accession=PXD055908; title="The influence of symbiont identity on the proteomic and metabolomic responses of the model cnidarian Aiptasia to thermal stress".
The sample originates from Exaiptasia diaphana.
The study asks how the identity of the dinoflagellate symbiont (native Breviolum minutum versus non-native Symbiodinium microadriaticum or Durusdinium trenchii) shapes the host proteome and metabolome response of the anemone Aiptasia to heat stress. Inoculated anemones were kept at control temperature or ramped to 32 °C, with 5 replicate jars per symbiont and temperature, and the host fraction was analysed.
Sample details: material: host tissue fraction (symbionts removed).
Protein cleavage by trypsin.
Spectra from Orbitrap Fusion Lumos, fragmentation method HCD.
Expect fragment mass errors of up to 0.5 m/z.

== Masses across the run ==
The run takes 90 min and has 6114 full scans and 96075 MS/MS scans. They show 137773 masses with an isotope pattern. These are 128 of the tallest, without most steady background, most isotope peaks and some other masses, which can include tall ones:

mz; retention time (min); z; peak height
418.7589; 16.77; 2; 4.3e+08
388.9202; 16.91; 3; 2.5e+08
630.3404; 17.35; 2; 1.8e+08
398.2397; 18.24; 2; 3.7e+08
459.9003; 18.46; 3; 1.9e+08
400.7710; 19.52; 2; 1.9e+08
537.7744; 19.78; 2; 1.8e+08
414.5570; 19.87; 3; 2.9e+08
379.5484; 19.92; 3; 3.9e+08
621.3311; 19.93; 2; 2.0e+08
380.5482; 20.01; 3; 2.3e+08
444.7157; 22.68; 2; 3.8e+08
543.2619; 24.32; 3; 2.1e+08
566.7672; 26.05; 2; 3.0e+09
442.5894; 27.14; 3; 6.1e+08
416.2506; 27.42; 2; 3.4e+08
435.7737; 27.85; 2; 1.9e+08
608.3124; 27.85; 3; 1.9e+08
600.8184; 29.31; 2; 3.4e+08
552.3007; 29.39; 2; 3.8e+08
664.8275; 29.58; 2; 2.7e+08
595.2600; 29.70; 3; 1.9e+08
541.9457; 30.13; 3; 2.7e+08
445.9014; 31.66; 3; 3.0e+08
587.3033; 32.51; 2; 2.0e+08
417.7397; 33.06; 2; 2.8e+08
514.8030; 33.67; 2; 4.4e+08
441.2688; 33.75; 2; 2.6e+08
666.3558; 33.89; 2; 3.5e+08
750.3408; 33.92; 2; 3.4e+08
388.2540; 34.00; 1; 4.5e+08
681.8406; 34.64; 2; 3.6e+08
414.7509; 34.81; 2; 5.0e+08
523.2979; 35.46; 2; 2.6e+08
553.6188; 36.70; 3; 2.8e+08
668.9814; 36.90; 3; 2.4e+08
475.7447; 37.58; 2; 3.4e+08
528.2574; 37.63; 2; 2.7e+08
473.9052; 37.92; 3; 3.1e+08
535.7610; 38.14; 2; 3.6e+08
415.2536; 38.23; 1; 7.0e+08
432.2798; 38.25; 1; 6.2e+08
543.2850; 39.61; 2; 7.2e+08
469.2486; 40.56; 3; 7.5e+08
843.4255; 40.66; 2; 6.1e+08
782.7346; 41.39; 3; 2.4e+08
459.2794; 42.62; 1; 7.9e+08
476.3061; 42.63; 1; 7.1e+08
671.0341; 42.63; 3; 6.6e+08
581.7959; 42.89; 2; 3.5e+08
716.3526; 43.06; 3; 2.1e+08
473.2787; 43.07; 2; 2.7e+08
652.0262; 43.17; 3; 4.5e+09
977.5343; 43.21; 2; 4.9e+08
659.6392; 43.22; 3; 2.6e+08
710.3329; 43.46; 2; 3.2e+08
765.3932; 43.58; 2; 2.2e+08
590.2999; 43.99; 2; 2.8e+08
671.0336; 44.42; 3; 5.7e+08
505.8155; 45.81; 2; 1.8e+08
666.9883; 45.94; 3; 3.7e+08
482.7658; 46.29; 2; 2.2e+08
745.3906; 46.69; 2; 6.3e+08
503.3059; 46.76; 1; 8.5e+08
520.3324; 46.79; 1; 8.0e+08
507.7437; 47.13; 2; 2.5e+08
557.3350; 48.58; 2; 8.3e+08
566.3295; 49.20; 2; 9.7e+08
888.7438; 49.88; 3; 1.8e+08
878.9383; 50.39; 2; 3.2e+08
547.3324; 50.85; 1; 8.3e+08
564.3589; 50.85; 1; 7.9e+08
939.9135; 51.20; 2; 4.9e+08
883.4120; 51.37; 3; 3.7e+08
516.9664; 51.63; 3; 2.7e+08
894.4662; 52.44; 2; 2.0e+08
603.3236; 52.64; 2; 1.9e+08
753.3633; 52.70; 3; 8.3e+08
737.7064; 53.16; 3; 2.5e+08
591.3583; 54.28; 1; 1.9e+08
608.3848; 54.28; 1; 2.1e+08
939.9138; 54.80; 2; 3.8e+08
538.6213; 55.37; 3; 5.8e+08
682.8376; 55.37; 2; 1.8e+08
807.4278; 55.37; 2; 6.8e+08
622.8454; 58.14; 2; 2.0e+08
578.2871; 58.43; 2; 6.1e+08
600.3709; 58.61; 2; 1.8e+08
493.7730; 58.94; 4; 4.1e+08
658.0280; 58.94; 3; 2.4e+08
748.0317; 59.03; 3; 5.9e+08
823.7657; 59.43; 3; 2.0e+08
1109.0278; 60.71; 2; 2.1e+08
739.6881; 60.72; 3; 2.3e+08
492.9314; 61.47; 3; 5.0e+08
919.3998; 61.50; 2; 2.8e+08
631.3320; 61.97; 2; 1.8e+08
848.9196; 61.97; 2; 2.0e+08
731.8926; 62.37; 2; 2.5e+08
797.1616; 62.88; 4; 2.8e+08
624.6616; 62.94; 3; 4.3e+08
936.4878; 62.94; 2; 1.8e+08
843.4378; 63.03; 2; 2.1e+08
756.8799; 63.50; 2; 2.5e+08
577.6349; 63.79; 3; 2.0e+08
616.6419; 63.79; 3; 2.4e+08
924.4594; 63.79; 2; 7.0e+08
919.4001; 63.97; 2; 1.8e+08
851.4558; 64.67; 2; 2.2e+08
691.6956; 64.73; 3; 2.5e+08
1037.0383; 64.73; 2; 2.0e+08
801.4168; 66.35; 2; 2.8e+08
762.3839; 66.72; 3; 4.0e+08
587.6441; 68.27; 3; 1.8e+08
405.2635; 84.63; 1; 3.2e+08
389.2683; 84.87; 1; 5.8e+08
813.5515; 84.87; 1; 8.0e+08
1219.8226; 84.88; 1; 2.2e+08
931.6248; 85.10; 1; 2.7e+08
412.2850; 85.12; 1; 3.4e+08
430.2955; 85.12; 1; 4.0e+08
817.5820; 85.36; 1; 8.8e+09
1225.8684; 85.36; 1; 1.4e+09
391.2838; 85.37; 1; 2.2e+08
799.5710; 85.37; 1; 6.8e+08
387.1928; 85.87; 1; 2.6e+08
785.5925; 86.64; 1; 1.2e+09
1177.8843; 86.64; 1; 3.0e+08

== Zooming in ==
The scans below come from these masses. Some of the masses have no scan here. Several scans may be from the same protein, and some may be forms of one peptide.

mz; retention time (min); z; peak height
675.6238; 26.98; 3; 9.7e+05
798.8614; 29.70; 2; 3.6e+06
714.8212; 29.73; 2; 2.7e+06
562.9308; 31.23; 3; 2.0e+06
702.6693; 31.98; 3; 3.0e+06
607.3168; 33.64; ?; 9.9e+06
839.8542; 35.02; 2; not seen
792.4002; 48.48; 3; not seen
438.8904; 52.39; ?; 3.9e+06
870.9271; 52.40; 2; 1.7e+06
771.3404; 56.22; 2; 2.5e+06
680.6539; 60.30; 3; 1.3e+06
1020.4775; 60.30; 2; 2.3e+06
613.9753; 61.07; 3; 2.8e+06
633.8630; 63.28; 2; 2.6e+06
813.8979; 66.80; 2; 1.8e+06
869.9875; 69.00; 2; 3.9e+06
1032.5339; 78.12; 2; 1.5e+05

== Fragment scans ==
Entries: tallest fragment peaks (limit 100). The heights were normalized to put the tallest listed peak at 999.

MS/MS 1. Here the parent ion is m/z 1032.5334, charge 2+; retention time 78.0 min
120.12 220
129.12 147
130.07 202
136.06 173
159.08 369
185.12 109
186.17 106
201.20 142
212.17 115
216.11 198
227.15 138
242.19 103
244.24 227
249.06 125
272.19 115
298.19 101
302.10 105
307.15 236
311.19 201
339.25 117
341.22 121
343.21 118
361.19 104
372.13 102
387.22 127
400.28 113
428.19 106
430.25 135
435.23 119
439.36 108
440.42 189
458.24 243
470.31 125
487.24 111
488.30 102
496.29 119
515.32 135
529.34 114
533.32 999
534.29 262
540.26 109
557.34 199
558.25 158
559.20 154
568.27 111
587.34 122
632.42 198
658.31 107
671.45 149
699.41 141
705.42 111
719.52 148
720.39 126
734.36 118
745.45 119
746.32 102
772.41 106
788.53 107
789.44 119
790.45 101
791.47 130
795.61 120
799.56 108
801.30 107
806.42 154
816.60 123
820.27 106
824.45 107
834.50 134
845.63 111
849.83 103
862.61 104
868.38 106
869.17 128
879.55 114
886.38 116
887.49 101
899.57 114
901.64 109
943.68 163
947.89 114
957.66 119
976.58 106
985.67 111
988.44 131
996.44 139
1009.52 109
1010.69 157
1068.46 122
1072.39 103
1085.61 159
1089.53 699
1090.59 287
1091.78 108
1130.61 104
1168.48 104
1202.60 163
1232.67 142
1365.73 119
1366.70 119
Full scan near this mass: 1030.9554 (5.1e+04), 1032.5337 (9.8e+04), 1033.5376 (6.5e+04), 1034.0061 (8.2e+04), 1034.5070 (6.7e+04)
Assignment: ALGWTGIYIPNVFVPEC[Carbamidomethyl]K (0.99)
Ion assignments: 533.32 y4 | 1089.53 y9 | 159.08 imm. W | 1090.59 y9 isotope | 534.29 y4 isotope | 307.15 y2 | 120.12 imm. F | 130.07 y1-NH3 | 632.42 y5 | 136.06 imm. Y | 1202.60 y10 | 671.45 a7 | 129.12 y1-H2O | 699.41 b7 | 834.50 a8 | 1366.70 y11 isotope | 1365.73 y11 | 529.34 b5 | 400.28 a4 | 568.27 b6-H2O | 185.12 b2 | 428.19 b4 | 242.19 b3

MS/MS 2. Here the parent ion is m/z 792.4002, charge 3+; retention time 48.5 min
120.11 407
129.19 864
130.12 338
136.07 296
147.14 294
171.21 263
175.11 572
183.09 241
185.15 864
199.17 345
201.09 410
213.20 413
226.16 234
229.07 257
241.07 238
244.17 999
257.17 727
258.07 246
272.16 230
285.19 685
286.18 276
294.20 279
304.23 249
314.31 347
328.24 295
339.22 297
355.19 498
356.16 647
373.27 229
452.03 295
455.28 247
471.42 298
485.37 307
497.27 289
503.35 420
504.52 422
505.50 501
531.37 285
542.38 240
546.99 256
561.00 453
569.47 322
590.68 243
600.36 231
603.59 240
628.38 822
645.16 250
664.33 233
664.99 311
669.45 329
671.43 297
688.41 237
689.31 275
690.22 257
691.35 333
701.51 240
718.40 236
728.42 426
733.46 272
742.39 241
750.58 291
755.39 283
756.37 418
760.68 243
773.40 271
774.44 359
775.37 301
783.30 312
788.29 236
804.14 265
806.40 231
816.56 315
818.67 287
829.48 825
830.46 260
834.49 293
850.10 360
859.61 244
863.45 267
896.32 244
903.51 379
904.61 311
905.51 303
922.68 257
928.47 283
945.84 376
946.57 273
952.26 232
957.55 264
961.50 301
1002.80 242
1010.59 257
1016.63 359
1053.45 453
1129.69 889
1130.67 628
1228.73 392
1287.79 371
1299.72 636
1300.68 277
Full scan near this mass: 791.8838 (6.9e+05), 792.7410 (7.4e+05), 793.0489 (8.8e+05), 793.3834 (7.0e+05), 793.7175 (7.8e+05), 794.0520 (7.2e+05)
Assignment: no peptide assigned

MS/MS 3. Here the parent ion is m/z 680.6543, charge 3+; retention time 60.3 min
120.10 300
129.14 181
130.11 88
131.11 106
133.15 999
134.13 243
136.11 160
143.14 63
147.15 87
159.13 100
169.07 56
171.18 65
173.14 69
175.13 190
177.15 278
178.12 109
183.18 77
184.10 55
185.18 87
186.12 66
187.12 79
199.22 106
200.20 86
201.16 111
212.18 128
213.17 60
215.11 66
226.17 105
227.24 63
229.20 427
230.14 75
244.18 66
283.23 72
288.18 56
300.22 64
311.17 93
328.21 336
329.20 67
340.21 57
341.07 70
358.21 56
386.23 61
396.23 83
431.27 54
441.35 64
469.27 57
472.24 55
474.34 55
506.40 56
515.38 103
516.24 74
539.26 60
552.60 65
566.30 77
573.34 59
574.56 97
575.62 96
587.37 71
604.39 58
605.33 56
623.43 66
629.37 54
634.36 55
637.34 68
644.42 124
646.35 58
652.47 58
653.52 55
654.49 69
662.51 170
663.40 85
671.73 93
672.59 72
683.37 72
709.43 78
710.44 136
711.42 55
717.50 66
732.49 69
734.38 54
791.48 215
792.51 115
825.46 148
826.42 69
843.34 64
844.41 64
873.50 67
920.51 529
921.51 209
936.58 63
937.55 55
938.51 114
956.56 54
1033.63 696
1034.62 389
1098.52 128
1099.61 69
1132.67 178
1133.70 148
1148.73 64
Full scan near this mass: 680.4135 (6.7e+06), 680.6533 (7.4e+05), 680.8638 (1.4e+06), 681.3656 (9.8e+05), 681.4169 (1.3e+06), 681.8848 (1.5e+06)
Assignment: AQEGAFIPQC[Carbamidomethyl]LDSGLYDR (0.99)
Ion assignments: 920.51 y8-H2O or y16^2 | 229.20 b5^2 | 120.10 imm. F | 175.13 y1 | 662.51 y11^2 | 136.11 imm. Y | 825.46 y7 | 710.44 y6 | 1098.52 y9 | 938.51 y8 | 311.17 b3-H2O | 566.30 y4 | 1099.61 y9 isotope | 826.42 y7 isotope | 623.43 y5 | 717.50 b7 | 386.23 b4 | 604.39 b6 | 711.42 y6 isotope

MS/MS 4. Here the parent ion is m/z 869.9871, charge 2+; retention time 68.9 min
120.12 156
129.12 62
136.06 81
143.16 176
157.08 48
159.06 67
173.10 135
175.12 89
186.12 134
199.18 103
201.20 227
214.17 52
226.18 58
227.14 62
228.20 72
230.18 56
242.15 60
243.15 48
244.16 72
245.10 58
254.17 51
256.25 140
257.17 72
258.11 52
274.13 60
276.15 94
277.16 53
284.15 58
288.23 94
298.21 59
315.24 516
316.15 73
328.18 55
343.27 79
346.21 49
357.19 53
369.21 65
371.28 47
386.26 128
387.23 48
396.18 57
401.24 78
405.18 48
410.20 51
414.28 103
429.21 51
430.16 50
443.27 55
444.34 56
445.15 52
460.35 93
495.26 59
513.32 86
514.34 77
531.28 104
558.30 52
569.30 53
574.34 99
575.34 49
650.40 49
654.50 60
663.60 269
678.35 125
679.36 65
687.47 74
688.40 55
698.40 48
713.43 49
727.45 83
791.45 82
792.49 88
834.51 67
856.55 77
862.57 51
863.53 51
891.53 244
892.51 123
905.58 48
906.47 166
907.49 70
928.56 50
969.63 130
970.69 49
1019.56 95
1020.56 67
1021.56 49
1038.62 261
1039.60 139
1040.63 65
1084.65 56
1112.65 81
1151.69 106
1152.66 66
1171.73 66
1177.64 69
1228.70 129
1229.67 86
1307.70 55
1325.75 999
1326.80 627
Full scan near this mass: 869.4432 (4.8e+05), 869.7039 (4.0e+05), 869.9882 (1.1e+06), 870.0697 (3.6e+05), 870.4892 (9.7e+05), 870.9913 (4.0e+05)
Assignment: SLNVPGSDLENVLLLR (0.99)
Ion assignments: 1325.75 y12 | 1326.80 y12 isotope | 315.24 b3 | 663.60 y12^2 | 201.20 b2 | 173.10 a2 | 969.63 y8 | 1228.70 y11 | 386.26 a4 | 414.28 b4 | 288.23 y2 | 175.12 y1 | 1229.67 y11 isotope | 727.45 y6 | 401.24 y3 | 856.55 y7 | 1171.73 y10 | 298.21 b3-NH3 | 396.18 b4-H2O | 1084.65 y9 | 1307.70 y12-H2O | 970.69 y8 isotope | 157.08 y1-H2O

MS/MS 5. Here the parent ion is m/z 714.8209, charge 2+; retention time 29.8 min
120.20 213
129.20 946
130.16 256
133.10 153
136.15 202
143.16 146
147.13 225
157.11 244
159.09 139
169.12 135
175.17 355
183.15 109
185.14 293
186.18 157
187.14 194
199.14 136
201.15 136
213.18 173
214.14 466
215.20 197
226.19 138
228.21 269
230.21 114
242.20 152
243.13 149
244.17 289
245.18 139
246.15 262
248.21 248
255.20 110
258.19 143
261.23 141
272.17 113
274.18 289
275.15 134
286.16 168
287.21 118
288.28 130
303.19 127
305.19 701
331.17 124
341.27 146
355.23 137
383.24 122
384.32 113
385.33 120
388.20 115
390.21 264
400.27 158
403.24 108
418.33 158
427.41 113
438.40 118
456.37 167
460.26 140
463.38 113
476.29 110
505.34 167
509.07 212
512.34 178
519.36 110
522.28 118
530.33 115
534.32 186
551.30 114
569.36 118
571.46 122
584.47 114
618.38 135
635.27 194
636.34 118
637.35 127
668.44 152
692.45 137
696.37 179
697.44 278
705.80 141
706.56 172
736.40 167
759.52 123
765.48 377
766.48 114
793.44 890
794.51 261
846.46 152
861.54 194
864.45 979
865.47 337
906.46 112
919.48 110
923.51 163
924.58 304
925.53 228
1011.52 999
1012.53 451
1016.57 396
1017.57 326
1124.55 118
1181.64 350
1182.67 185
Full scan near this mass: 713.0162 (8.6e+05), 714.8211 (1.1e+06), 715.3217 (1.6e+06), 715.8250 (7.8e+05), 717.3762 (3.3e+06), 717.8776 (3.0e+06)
Assignment: SC[Carbamidomethyl]GLFAGTTAC[Carbamidomethyl]QR (0.99)
Ion assignments: 1011.52 y9 | 864.45 y8 | 793.44 y7 | 305.19 b3 | 1012.53 y9 isotope | 175.17 y1 | 1181.64 y11 | 865.47 y8 isotope | 390.21 a4 | 248.21 b2 | 120.20 imm. F | 635.27 y5 | 534.32 y4 | 1182.67 y11 isotope | 736.40 y6 | 418.33 b4 | 400.27 b4-H2O | 846.46 y8-H2O | 705.80 prec-H2O^2 | 618.38 b6-H2O | 303.19 y2 | 1124.55 y10 | 230.21 b2-H2O | 463.38 y3

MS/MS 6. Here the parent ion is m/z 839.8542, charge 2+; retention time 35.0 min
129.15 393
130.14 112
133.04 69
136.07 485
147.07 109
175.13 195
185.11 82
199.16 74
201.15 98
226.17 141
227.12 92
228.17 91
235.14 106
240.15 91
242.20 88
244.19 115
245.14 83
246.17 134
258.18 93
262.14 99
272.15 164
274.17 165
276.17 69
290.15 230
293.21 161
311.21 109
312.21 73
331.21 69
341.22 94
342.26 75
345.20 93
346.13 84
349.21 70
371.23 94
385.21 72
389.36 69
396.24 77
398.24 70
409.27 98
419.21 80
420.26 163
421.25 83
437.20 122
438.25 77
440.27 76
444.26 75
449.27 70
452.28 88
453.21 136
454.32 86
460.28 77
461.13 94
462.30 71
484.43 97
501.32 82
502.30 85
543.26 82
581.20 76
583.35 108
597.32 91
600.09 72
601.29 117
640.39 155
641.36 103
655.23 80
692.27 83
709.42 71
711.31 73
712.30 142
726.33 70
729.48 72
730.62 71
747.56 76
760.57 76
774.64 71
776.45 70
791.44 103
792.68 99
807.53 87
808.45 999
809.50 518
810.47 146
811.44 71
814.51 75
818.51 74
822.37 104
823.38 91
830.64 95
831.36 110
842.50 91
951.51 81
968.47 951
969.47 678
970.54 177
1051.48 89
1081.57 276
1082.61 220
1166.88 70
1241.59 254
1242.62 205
Assignment: GSYEC[Carbamidomethyl]IC[Carbamidomethyl]PAGYASSR via the M+1 peak (0.99)
Ion assignments: 808.45 y8 | 968.47 y9 | 969.47 y9 isotope | 809.50 y8 isotope | 136.07 imm. Y | 1081.57 y10 | 1241.59 y11 | 290.15 b3-H2O | 1082.61 y10 isotope | 1242.62 y11 isotope | 175.13 y1 | 420.26 y4 | 640.39 y6 | 437.20 b4 | 244.19 y2-H2O | 583.35 y5 | 791.44 y8-NH3 | 262.14 y2 | 409.27 a4 | 830.64 prec-H2O^2 | 597.32 b5 | 692.27 b6-H2O | 419.21 b4-H2O | 711.31 y7 | 349.21 y3 | 331.21 y3-H2O

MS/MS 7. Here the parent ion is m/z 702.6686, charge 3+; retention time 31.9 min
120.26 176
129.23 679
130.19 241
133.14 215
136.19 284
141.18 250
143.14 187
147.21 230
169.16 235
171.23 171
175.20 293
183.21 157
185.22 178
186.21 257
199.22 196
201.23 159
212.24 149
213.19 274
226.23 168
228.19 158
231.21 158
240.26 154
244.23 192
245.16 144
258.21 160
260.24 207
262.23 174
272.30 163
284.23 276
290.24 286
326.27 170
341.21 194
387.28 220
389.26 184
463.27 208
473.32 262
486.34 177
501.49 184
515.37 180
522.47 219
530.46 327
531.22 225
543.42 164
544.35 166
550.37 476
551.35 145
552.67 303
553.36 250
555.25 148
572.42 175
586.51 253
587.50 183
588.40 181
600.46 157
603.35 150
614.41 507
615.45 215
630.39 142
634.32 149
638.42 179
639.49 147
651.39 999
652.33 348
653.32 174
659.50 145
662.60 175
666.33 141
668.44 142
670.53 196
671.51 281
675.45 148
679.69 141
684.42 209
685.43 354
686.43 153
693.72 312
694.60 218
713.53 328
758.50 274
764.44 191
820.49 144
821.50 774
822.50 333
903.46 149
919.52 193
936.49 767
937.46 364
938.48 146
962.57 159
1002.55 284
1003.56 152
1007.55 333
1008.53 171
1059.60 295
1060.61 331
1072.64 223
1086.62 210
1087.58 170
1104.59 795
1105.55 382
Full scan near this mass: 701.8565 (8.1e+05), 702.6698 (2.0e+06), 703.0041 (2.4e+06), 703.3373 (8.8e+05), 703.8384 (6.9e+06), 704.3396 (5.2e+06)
Assignment: VKDSAIVC[Carbamidomethyl]EPADGLTSC[Carbamidomethyl]QR (0.99)
Ion assignments: 651.39 y5 | 1104.59 y10 | 821.50 y7 | 936.49 y8 | 614.41 b6 | 550.37 y4 or b10^2 | 1105.55 y10 isotope | 937.46 y8 isotope | 652.33 y5 isotope | 1007.55 y9 | 713.53 b7 | 552.67 y10^2 | 175.20 y1 | 1002.55 b9 | 473.32 a5 | 615.45 b6 isotope | 463.27 y3 | 764.44 y6 | 1008.53 y9 isotope | 326.27 b3-NH3 or y5^2 | 228.19 b2 | 1003.56 b9 isotope | 634.32 y5-NH3 or b12-H2O^2

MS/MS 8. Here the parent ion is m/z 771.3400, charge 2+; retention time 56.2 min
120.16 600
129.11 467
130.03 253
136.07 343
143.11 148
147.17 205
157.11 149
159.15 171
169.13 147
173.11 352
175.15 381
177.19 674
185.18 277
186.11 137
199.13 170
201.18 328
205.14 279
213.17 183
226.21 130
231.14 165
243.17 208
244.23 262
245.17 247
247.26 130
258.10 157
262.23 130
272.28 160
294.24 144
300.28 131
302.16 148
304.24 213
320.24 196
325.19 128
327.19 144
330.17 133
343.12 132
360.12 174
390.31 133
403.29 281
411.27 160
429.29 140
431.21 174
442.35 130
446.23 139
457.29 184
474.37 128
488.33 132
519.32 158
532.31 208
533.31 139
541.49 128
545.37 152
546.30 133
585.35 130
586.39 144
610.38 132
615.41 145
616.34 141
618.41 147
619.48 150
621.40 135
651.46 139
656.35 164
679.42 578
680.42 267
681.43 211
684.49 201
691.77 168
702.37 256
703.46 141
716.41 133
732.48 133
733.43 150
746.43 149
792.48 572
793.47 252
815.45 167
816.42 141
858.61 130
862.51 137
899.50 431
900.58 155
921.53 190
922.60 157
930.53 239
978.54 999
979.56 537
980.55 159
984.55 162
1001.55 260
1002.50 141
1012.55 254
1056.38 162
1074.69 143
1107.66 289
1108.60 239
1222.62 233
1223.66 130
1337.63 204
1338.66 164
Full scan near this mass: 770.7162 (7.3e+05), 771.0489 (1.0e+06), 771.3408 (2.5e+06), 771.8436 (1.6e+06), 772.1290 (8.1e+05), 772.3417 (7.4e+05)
Assignment: GFDDEGEIFEVER (0.99)
Ion assignments: 978.54 y8 | 177.19 a2 | 120.16 imm. F | 679.42 y5 | 792.48 y6 | 979.56 y8 isotope | 175.15 y1 | 1107.66 y9 | 403.29 y3 | 205.14 b2 | 680.42 y5 isotope | 793.47 y6 isotope | 1108.60 y9 isotope | 1222.62 y10 | 304.24 y2 | 532.31 y4 | 1337.63 y11 | 320.24 b3 | 921.53 y7 | 1338.66 y11 isotope | 157.11 y1-H2O | 302.16 b3-H2O | 1223.66 y10 isotope

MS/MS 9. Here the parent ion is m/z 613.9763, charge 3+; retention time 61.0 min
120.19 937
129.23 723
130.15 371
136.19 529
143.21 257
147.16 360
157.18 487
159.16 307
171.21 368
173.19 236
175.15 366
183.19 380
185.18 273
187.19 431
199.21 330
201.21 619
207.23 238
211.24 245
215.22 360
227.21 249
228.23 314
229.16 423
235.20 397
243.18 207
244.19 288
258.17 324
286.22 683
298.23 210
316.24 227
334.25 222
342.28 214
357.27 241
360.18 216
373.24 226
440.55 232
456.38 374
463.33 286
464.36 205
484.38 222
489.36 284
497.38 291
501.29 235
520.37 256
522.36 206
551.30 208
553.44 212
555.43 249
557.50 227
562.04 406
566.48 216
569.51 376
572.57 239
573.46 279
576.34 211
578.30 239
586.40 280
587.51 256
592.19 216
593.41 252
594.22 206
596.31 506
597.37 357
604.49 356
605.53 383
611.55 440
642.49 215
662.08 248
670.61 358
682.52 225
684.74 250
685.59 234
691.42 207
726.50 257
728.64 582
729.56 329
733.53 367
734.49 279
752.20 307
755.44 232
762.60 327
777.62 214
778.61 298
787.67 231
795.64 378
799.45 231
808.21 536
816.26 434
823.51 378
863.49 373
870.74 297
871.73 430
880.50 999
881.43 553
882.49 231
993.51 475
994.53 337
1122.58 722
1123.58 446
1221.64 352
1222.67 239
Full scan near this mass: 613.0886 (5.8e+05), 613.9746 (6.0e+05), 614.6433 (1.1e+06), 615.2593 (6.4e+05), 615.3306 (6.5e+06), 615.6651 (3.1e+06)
Assignment: VGEVSFVEIFEDEKGR (0.99)
Ion assignments: 880.50 y7 | 120.19 imm. F | 129.23 a2 | 1122.58 y9 | 286.22 b3 | 728.64 y12^2 | 881.43 y7 isotope | 157.18 b2 | 993.51 y8 | 1123.58 y9 isotope | 611.55 y10^2 | 562.04 y9^2 | 733.53 y6 | 175.15 y1 | 604.49 y5 | 1221.64 y10 | 994.53 y8 isotope | 258.17 a3 | 497.38 y8^2 | 489.36 y4 | 586.40 y5-H2O | 357.27 a4 | 1222.67 y10 isotope | 342.28 y3-H2O

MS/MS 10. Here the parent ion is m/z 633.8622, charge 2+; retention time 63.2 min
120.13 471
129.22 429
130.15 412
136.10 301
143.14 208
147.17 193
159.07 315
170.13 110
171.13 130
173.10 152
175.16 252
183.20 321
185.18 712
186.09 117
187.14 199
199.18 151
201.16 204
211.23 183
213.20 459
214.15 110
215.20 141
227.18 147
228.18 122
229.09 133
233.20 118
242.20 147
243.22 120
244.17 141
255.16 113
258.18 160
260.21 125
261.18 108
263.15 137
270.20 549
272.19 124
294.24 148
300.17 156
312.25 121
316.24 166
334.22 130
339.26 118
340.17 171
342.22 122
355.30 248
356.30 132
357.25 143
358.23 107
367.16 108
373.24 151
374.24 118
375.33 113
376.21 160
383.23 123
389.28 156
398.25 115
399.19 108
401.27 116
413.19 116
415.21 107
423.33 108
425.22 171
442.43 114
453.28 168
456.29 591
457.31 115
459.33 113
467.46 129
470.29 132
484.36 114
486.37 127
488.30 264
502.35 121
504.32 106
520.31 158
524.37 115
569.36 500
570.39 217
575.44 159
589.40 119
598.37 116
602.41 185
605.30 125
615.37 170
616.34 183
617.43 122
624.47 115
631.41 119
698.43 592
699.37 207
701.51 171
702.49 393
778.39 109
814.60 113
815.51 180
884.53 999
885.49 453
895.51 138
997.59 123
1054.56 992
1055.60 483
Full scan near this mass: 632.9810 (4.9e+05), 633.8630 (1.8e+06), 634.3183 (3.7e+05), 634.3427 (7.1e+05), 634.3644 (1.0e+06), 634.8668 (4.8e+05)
Assignment: VLGLWELPSPR (0.99)
Ion assignments: 884.53 y7 | 1054.56 y9 | 185.18 a2 | 698.43 y6 | 456.29 y4 | 270.20 b3 | 569.36 y5 | 1055.60 y9 isotope | 213.20 b2 | 885.49 y7 isotope | 159.07 imm. W | 175.16 y1 | 355.30 a4 | 570.39 y5 isotope | 699.37 y6 isotope | 242.20 a3 | 272.19 y2 | 383.23 b4 | 997.59 y8 | 342.22 y3-NH3 | 457.31 y4 isotope | 255.16 y2-NH3

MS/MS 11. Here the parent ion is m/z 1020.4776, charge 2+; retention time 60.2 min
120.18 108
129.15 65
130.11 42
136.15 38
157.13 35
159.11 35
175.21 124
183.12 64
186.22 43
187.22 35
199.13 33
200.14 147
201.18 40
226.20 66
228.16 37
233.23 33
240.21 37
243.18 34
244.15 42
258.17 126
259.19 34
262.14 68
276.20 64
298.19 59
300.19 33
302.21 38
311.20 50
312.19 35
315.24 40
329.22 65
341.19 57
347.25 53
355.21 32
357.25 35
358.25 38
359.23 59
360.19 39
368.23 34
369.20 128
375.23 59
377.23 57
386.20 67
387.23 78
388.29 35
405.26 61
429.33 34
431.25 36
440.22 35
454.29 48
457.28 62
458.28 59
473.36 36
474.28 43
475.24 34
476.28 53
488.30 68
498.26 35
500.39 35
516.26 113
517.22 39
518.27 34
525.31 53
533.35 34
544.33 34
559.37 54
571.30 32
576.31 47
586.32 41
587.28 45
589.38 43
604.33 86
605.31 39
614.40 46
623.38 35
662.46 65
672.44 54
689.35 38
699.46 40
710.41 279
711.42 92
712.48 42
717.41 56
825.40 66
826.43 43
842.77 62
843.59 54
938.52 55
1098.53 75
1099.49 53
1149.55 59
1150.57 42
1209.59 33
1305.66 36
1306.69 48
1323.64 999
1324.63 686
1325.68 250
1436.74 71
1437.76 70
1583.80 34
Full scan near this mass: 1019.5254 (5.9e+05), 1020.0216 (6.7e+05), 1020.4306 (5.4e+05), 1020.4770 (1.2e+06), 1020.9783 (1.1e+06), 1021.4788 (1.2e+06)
The same neutral mass as scan 3, at another charge and at about the same time. Recurring here: scan 3's b6, b7, y1, y5, y6, y7, y8 and y9.
Assignment: AQEGAFIPQC[Carbamidomethyl]LDSGLYDR (0.99)
Ion assignments: 1323.64 y11 | 1324.63 y11 isotope | 710.41 y6 | 200.14 b2 | 369.20 b4-NH3 | 175.21 y1 | 120.18 imm. F | 711.42 y6 isotope | 604.33 b6 | 1098.53 y9 | 1436.74 y12 | 1437.76 y12 isotope | 386.20 b4 | 825.40 y7 | 329.22 b3 | 183.12 b2-NH3 | 457.28 b5 | 717.41 b7 | 938.52 y8 | 1099.49 y9 isotope | 311.20 b3-H2O | 1306.69 y11-NH3 | 576.31 a6 | 587.28 b6-NH3 | 826.43 y7 isotope | 586.32 b6-H2O | 699.46 b7-H2O | 689.35 a7 | 358.25 a4 | 136.15 imm. Y | 1305.66 y11-H2O | 623.38 y5 | 157.13 y1-H2O | 440.22 b5-NH3 | 368.23 b4-H2O | 429.33 a5 | 1583.80 y13 | 1209.59 y10-NH3

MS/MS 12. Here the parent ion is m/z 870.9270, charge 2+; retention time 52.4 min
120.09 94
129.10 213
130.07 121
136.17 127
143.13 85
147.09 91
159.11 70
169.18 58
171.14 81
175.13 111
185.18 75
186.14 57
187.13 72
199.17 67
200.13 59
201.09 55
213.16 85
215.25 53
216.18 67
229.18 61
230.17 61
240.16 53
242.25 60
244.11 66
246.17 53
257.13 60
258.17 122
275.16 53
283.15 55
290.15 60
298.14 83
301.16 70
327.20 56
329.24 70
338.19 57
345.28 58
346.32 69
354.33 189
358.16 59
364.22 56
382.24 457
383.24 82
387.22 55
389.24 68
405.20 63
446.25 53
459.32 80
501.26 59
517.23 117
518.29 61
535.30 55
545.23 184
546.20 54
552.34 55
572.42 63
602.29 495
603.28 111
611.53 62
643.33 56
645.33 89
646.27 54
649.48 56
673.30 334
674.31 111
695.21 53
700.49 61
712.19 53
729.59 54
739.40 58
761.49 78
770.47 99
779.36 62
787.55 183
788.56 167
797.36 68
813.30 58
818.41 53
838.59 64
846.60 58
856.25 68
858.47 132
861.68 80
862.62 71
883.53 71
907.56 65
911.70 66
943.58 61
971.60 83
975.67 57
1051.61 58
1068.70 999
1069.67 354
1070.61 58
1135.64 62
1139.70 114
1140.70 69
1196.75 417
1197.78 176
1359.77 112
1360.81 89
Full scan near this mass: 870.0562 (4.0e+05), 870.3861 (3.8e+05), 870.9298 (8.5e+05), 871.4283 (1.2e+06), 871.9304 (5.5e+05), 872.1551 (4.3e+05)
Assignment: C[Pyro-carbamidomethyl]THYGAPLASGALLNGR (0.70)
Ion assignments: 1068.70 y11 | 602.29 b5 | 382.24 b3 | 1196.75 y13 | 1069.67 y11 isotope | 673.30 b6 | 354.33 a3 | 545.23 b4 | 787.55 y8 | 1197.78 y13 isotope | 858.47 y9 | 136.17 imm. Y | 517.23 a4 | 1139.70 y12 | 1359.77 y14 | 603.28 b5 isotope | 175.13 y1 | 674.31 b6 isotope | 770.47 y8-NH3 or b7 | 645.33 a6 | 1360.81 y14 isotope | 971.60 y10 | 383.24 b3 isotope | 459.32 y4 | 883.53 b8 | 329.24 y3-NH3 | 346.32 y3 | 1140.70 y12 isotope | 572.42 y5 | 700.49 y7 | 1051.61 y11-NH3 | 364.22 b3-H2O | 643.33 y6 | 546.20 b4 isotope | 215.25 y2-NH3

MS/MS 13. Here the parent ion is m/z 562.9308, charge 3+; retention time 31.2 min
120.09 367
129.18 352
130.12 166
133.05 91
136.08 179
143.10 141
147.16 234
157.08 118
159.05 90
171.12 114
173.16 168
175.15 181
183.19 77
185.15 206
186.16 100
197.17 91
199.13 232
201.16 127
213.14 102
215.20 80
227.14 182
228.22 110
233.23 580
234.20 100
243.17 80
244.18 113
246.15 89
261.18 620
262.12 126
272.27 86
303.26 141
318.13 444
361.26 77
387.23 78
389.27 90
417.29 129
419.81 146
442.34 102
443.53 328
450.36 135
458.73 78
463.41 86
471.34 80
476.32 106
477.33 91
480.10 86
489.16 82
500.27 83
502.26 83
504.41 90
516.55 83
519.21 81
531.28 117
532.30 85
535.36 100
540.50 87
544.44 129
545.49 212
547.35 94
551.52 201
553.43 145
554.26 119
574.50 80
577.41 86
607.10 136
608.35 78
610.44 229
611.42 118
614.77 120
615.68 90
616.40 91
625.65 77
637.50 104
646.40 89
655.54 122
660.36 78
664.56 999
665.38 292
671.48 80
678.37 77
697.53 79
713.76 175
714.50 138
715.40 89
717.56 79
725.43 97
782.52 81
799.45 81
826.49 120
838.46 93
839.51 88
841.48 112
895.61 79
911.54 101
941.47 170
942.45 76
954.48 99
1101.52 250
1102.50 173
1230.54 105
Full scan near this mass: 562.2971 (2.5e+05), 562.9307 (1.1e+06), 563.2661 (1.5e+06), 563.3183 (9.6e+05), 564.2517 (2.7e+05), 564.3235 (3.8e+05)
Assignment: LFVPEC[Carbamidomethyl]DTDGSYKR (0.99)
Ion assignments: 664.56 y11^2 | 261.18 b2 | 233.23 a2 | 120.09 imm. F | 443.53 y11^3 | 1101.52 y9 | 610.44 y5 | 551.52 y9^2 | 175.15 y1 | 136.08 imm. Y | 713.76 y12^2 | 1102.50 y9 isotope | 941.47 y8 | 553.43 y4 | 303.26 y2 | 826.49 y7 | 1230.54 y10 | 535.36 y4-H2O | 725.43 y6 | 243.17 b2-H2O | 471.34 y8^2 | 942.45 y8 isotope

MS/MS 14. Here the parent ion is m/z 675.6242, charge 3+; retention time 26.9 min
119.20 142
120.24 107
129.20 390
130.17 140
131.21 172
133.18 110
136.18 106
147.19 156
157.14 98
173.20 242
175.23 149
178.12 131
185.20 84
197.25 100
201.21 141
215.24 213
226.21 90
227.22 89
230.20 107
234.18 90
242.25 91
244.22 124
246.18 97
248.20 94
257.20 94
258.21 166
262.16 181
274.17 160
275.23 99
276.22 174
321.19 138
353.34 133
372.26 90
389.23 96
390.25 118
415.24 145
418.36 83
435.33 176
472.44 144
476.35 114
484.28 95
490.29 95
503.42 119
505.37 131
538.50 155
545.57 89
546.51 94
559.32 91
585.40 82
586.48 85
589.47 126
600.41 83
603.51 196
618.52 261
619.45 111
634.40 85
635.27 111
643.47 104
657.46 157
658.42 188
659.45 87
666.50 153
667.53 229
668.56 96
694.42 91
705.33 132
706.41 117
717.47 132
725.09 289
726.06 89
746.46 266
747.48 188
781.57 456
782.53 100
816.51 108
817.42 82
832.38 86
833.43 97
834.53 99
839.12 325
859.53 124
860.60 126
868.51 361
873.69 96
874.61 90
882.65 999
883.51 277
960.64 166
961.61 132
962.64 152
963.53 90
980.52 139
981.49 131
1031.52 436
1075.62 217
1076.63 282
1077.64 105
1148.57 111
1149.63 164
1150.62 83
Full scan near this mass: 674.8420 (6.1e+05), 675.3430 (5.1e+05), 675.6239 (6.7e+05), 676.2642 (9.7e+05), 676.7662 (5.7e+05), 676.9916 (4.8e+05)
Assignment: TC[Carbamidomethyl]SDLNEC[Carbamidomethyl]TARPDIC[Carbamidomethyl]GR (0.99)
Ion assignments: 882.65 y15^2 | 781.57 y13^2 | 839.12 y14^2 | 725.09 y12^2 | 603.51 y10^2 | 262.16 b2 | 962.64 y16^2 | 321.19 a3 | 717.47 y6 | 505.37 y4 | 157.14 y1-H2O

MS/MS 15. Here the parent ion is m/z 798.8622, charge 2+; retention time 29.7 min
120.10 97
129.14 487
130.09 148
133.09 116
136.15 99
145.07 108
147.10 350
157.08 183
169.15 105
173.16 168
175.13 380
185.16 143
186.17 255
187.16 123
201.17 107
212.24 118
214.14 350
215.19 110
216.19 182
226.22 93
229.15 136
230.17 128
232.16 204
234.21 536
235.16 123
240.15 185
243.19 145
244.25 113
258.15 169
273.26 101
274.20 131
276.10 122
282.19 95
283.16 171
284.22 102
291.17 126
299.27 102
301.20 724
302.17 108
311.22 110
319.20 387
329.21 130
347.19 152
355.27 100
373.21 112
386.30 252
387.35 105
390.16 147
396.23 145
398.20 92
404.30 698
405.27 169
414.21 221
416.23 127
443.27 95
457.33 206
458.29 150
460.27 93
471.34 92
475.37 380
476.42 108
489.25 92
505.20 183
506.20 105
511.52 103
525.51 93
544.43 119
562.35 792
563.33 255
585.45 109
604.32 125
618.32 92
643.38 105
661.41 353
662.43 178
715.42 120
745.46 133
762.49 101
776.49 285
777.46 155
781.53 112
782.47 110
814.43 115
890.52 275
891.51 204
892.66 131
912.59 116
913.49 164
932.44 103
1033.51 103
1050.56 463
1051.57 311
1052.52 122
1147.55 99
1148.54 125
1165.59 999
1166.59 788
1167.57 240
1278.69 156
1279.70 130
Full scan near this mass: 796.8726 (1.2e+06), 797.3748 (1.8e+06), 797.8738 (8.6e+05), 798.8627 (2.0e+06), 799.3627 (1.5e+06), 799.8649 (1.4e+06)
Assignment: SSGSIDC[Carbamidomethyl]NDVSAGLSK (0.99)
Ion assignments: 1165.59 y11 | 562.35 y6 | 1166.59 y11 isotope | 301.20 b4-H2O | 404.30 y4 | 234.21 y2 | 129.14 y1-H2O | 1050.56 y10 | 319.20 b4 | 175.13 b2 | 475.37 y5 | 661.41 y7 | 147.10 a2 or y1 | 214.14 b3-H2O | 1051.57 y10 isotope | 776.49 y8 | 890.52 y9 | 563.33 y6 isotope | 386.30 y4-H2O | 414.21 b5-H2O | 457.33 y5-H2O | 232.16 b3 | 157.08 b2-H2O | 216.19 y2-H2O | 662.43 y7 isotope | 405.27 y4 isotope | 1278.69 y12 | 777.46 y8 isotope | 347.19 y3 | 1279.70 y12 isotope | 291.17 a4 | 1148.54 y11-NH3 | 476.42 y5 isotope | 1033.51 y10-NH3 | 1147.55 y11-H2O

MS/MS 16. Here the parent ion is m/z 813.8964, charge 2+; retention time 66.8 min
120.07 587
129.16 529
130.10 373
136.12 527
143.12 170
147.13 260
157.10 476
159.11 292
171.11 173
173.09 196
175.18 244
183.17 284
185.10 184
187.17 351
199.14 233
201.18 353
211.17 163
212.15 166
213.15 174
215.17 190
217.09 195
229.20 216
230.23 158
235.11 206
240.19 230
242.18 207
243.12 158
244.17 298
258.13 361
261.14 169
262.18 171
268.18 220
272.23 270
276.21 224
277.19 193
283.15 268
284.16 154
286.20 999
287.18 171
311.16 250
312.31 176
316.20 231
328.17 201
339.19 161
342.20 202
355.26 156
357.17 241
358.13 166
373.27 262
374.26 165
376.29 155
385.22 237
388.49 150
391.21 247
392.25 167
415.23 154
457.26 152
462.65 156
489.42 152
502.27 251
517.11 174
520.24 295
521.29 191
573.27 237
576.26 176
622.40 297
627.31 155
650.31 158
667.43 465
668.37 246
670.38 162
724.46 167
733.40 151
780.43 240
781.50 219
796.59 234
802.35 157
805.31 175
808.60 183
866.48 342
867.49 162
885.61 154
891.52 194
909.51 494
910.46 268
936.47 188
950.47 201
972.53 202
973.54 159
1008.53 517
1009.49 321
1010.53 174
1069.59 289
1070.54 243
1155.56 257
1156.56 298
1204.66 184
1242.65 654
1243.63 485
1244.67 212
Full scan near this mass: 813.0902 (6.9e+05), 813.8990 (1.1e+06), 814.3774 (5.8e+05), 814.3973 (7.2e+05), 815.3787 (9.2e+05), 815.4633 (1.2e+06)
Compared with scan 9, the neutral mass is about 213.13 Da lighter. Recurring here: scan 9's b2 and b3. Moved by the same mass: that scan's y4 to 276.21 (y2 here), y5 to 391.21 (y3 here), y6 to 520.24 (y4 here), y7 to 667.43 (y5 here), y8 to 780.43 (y6 here).
Assignment: VGEVSFVEIFEDEK (0.99)
Ion assignments: 286.20 b3 | 1242.65 y10 | 120.07 imm. F | 129.16 a2 | 1008.53 y8 | 909.51 y7 | 1243.63 y10 isotope | 157.10 b2 | 667.43 y5 | 258.13 a3 | 1009.49 y8 isotope | 520.24 y4 | 910.46 y7 isotope | 373.27 y3-H2O | 147.13 y1 | 1155.56 y9 | 502.27 y4-H2O | 391.21 y3 | 668.37 y5 isotope | 357.17 a4 | 780.43 y6 | 385.22 b4 | 276.21 y2 | 268.18 b3-H2O | 650.31 y5-NH3

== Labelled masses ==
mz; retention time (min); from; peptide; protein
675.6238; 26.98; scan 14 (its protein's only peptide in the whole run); TC[Carbamidomethyl]SDLNEC[Carbamidomethyl]TARPDIC[Carbamidomethyl]GR; Fibrillin-2 (A0A913YH55) (rests on one peptide)
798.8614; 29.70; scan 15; SSGSIDC[Carbamidomethyl]NDVSAGLSK; Thyroglobulin type-1 domain-containing protein (A0A913YJY1)
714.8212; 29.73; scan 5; SC[Carbamidomethyl]GLFAGTTAC[Carbamidomethyl]QR; Thyroglobulin type-1 domain-containing protein (A0A913YJY1)
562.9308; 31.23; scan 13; LFVPEC[Carbamidomethyl]DTDGSYKR; Thyroglobulin type-1 domain-containing protein (A0A913YJY1)
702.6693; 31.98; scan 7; VKDSAIVC[Carbamidomethyl]EPADGLTSC[Carbamidomethyl]QR; Thyroglobulin type-1 domain-containing protein (A0A913YJY1)
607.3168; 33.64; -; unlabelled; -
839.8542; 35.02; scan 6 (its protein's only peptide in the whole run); GSYEC[Carbamidomethyl]IC[Carbamidomethyl]PAGYASSR via the M+1 peak; Fibrillin-2 (A0A913YH55) (rests on one peptide)
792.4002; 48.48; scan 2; unlabelled; -
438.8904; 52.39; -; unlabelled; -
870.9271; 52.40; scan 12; C[Pyro-carbamidomethyl]THYGAPLASGALLNGR (uncertain); Rieske domain-containing protein (A0A913YP72), if the peptide is right
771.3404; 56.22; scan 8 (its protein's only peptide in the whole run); GFDDEGEIFEVER; Chromo domain-containing protein (A0A913XWT1) (rests on one peptide)
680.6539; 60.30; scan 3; AQEGAFIPQC[Carbamidomethyl]LDSGLYDR; Thyroglobulin type-1 domain-containing protein (A0A913YJY1)
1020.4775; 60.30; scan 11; AQEGAFIPQC[Carbamidomethyl]LDSGLYDR; Thyroglobulin type-1 domain-containing protein (A0A913YJY1)
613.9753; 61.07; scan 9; VGEVSFVEIFEDEKGR; RRM domain-containing protein (A0A913X6Z0)
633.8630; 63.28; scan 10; VLGLWELPSPR; Thyroglobulin type-1 domain-containing protein (A0A913YJY1)
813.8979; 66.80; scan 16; VGEVSFVEIFEDEK; RRM domain-containing protein (A0A913X6Z0)
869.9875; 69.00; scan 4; SLNVPGSDLENVLLLR; Rieske domain-containing protein (A0A913YP72)
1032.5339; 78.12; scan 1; ALGWTGIYIPNVFVPEC[Carbamidomethyl]K; Thyroglobulin type-1 domain-containing protein (A0A913YJY1)

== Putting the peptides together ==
- Scans 1, 3, 5, 7, 10, 11, 13 and 15: 7 peptides of Thyroglobulin type-1 domain-containing protein (A0A913YJY1). These scans cover residues 9-26, 85-109, 273-288, 553-571, 718-735 and 918-930 of its 1079 residues.
- Scans 6 and 14: 2 peptides of Fibrillin-2 (A0A913YH55). These scans cover residues 1346-1362 and 2349-2363 of its 3031 residues.
- Scans 9 and 16: 2 peptides of RRM domain-containing protein (A0A913X6Z0). These scans cover residues 118-133 of its 536 residues.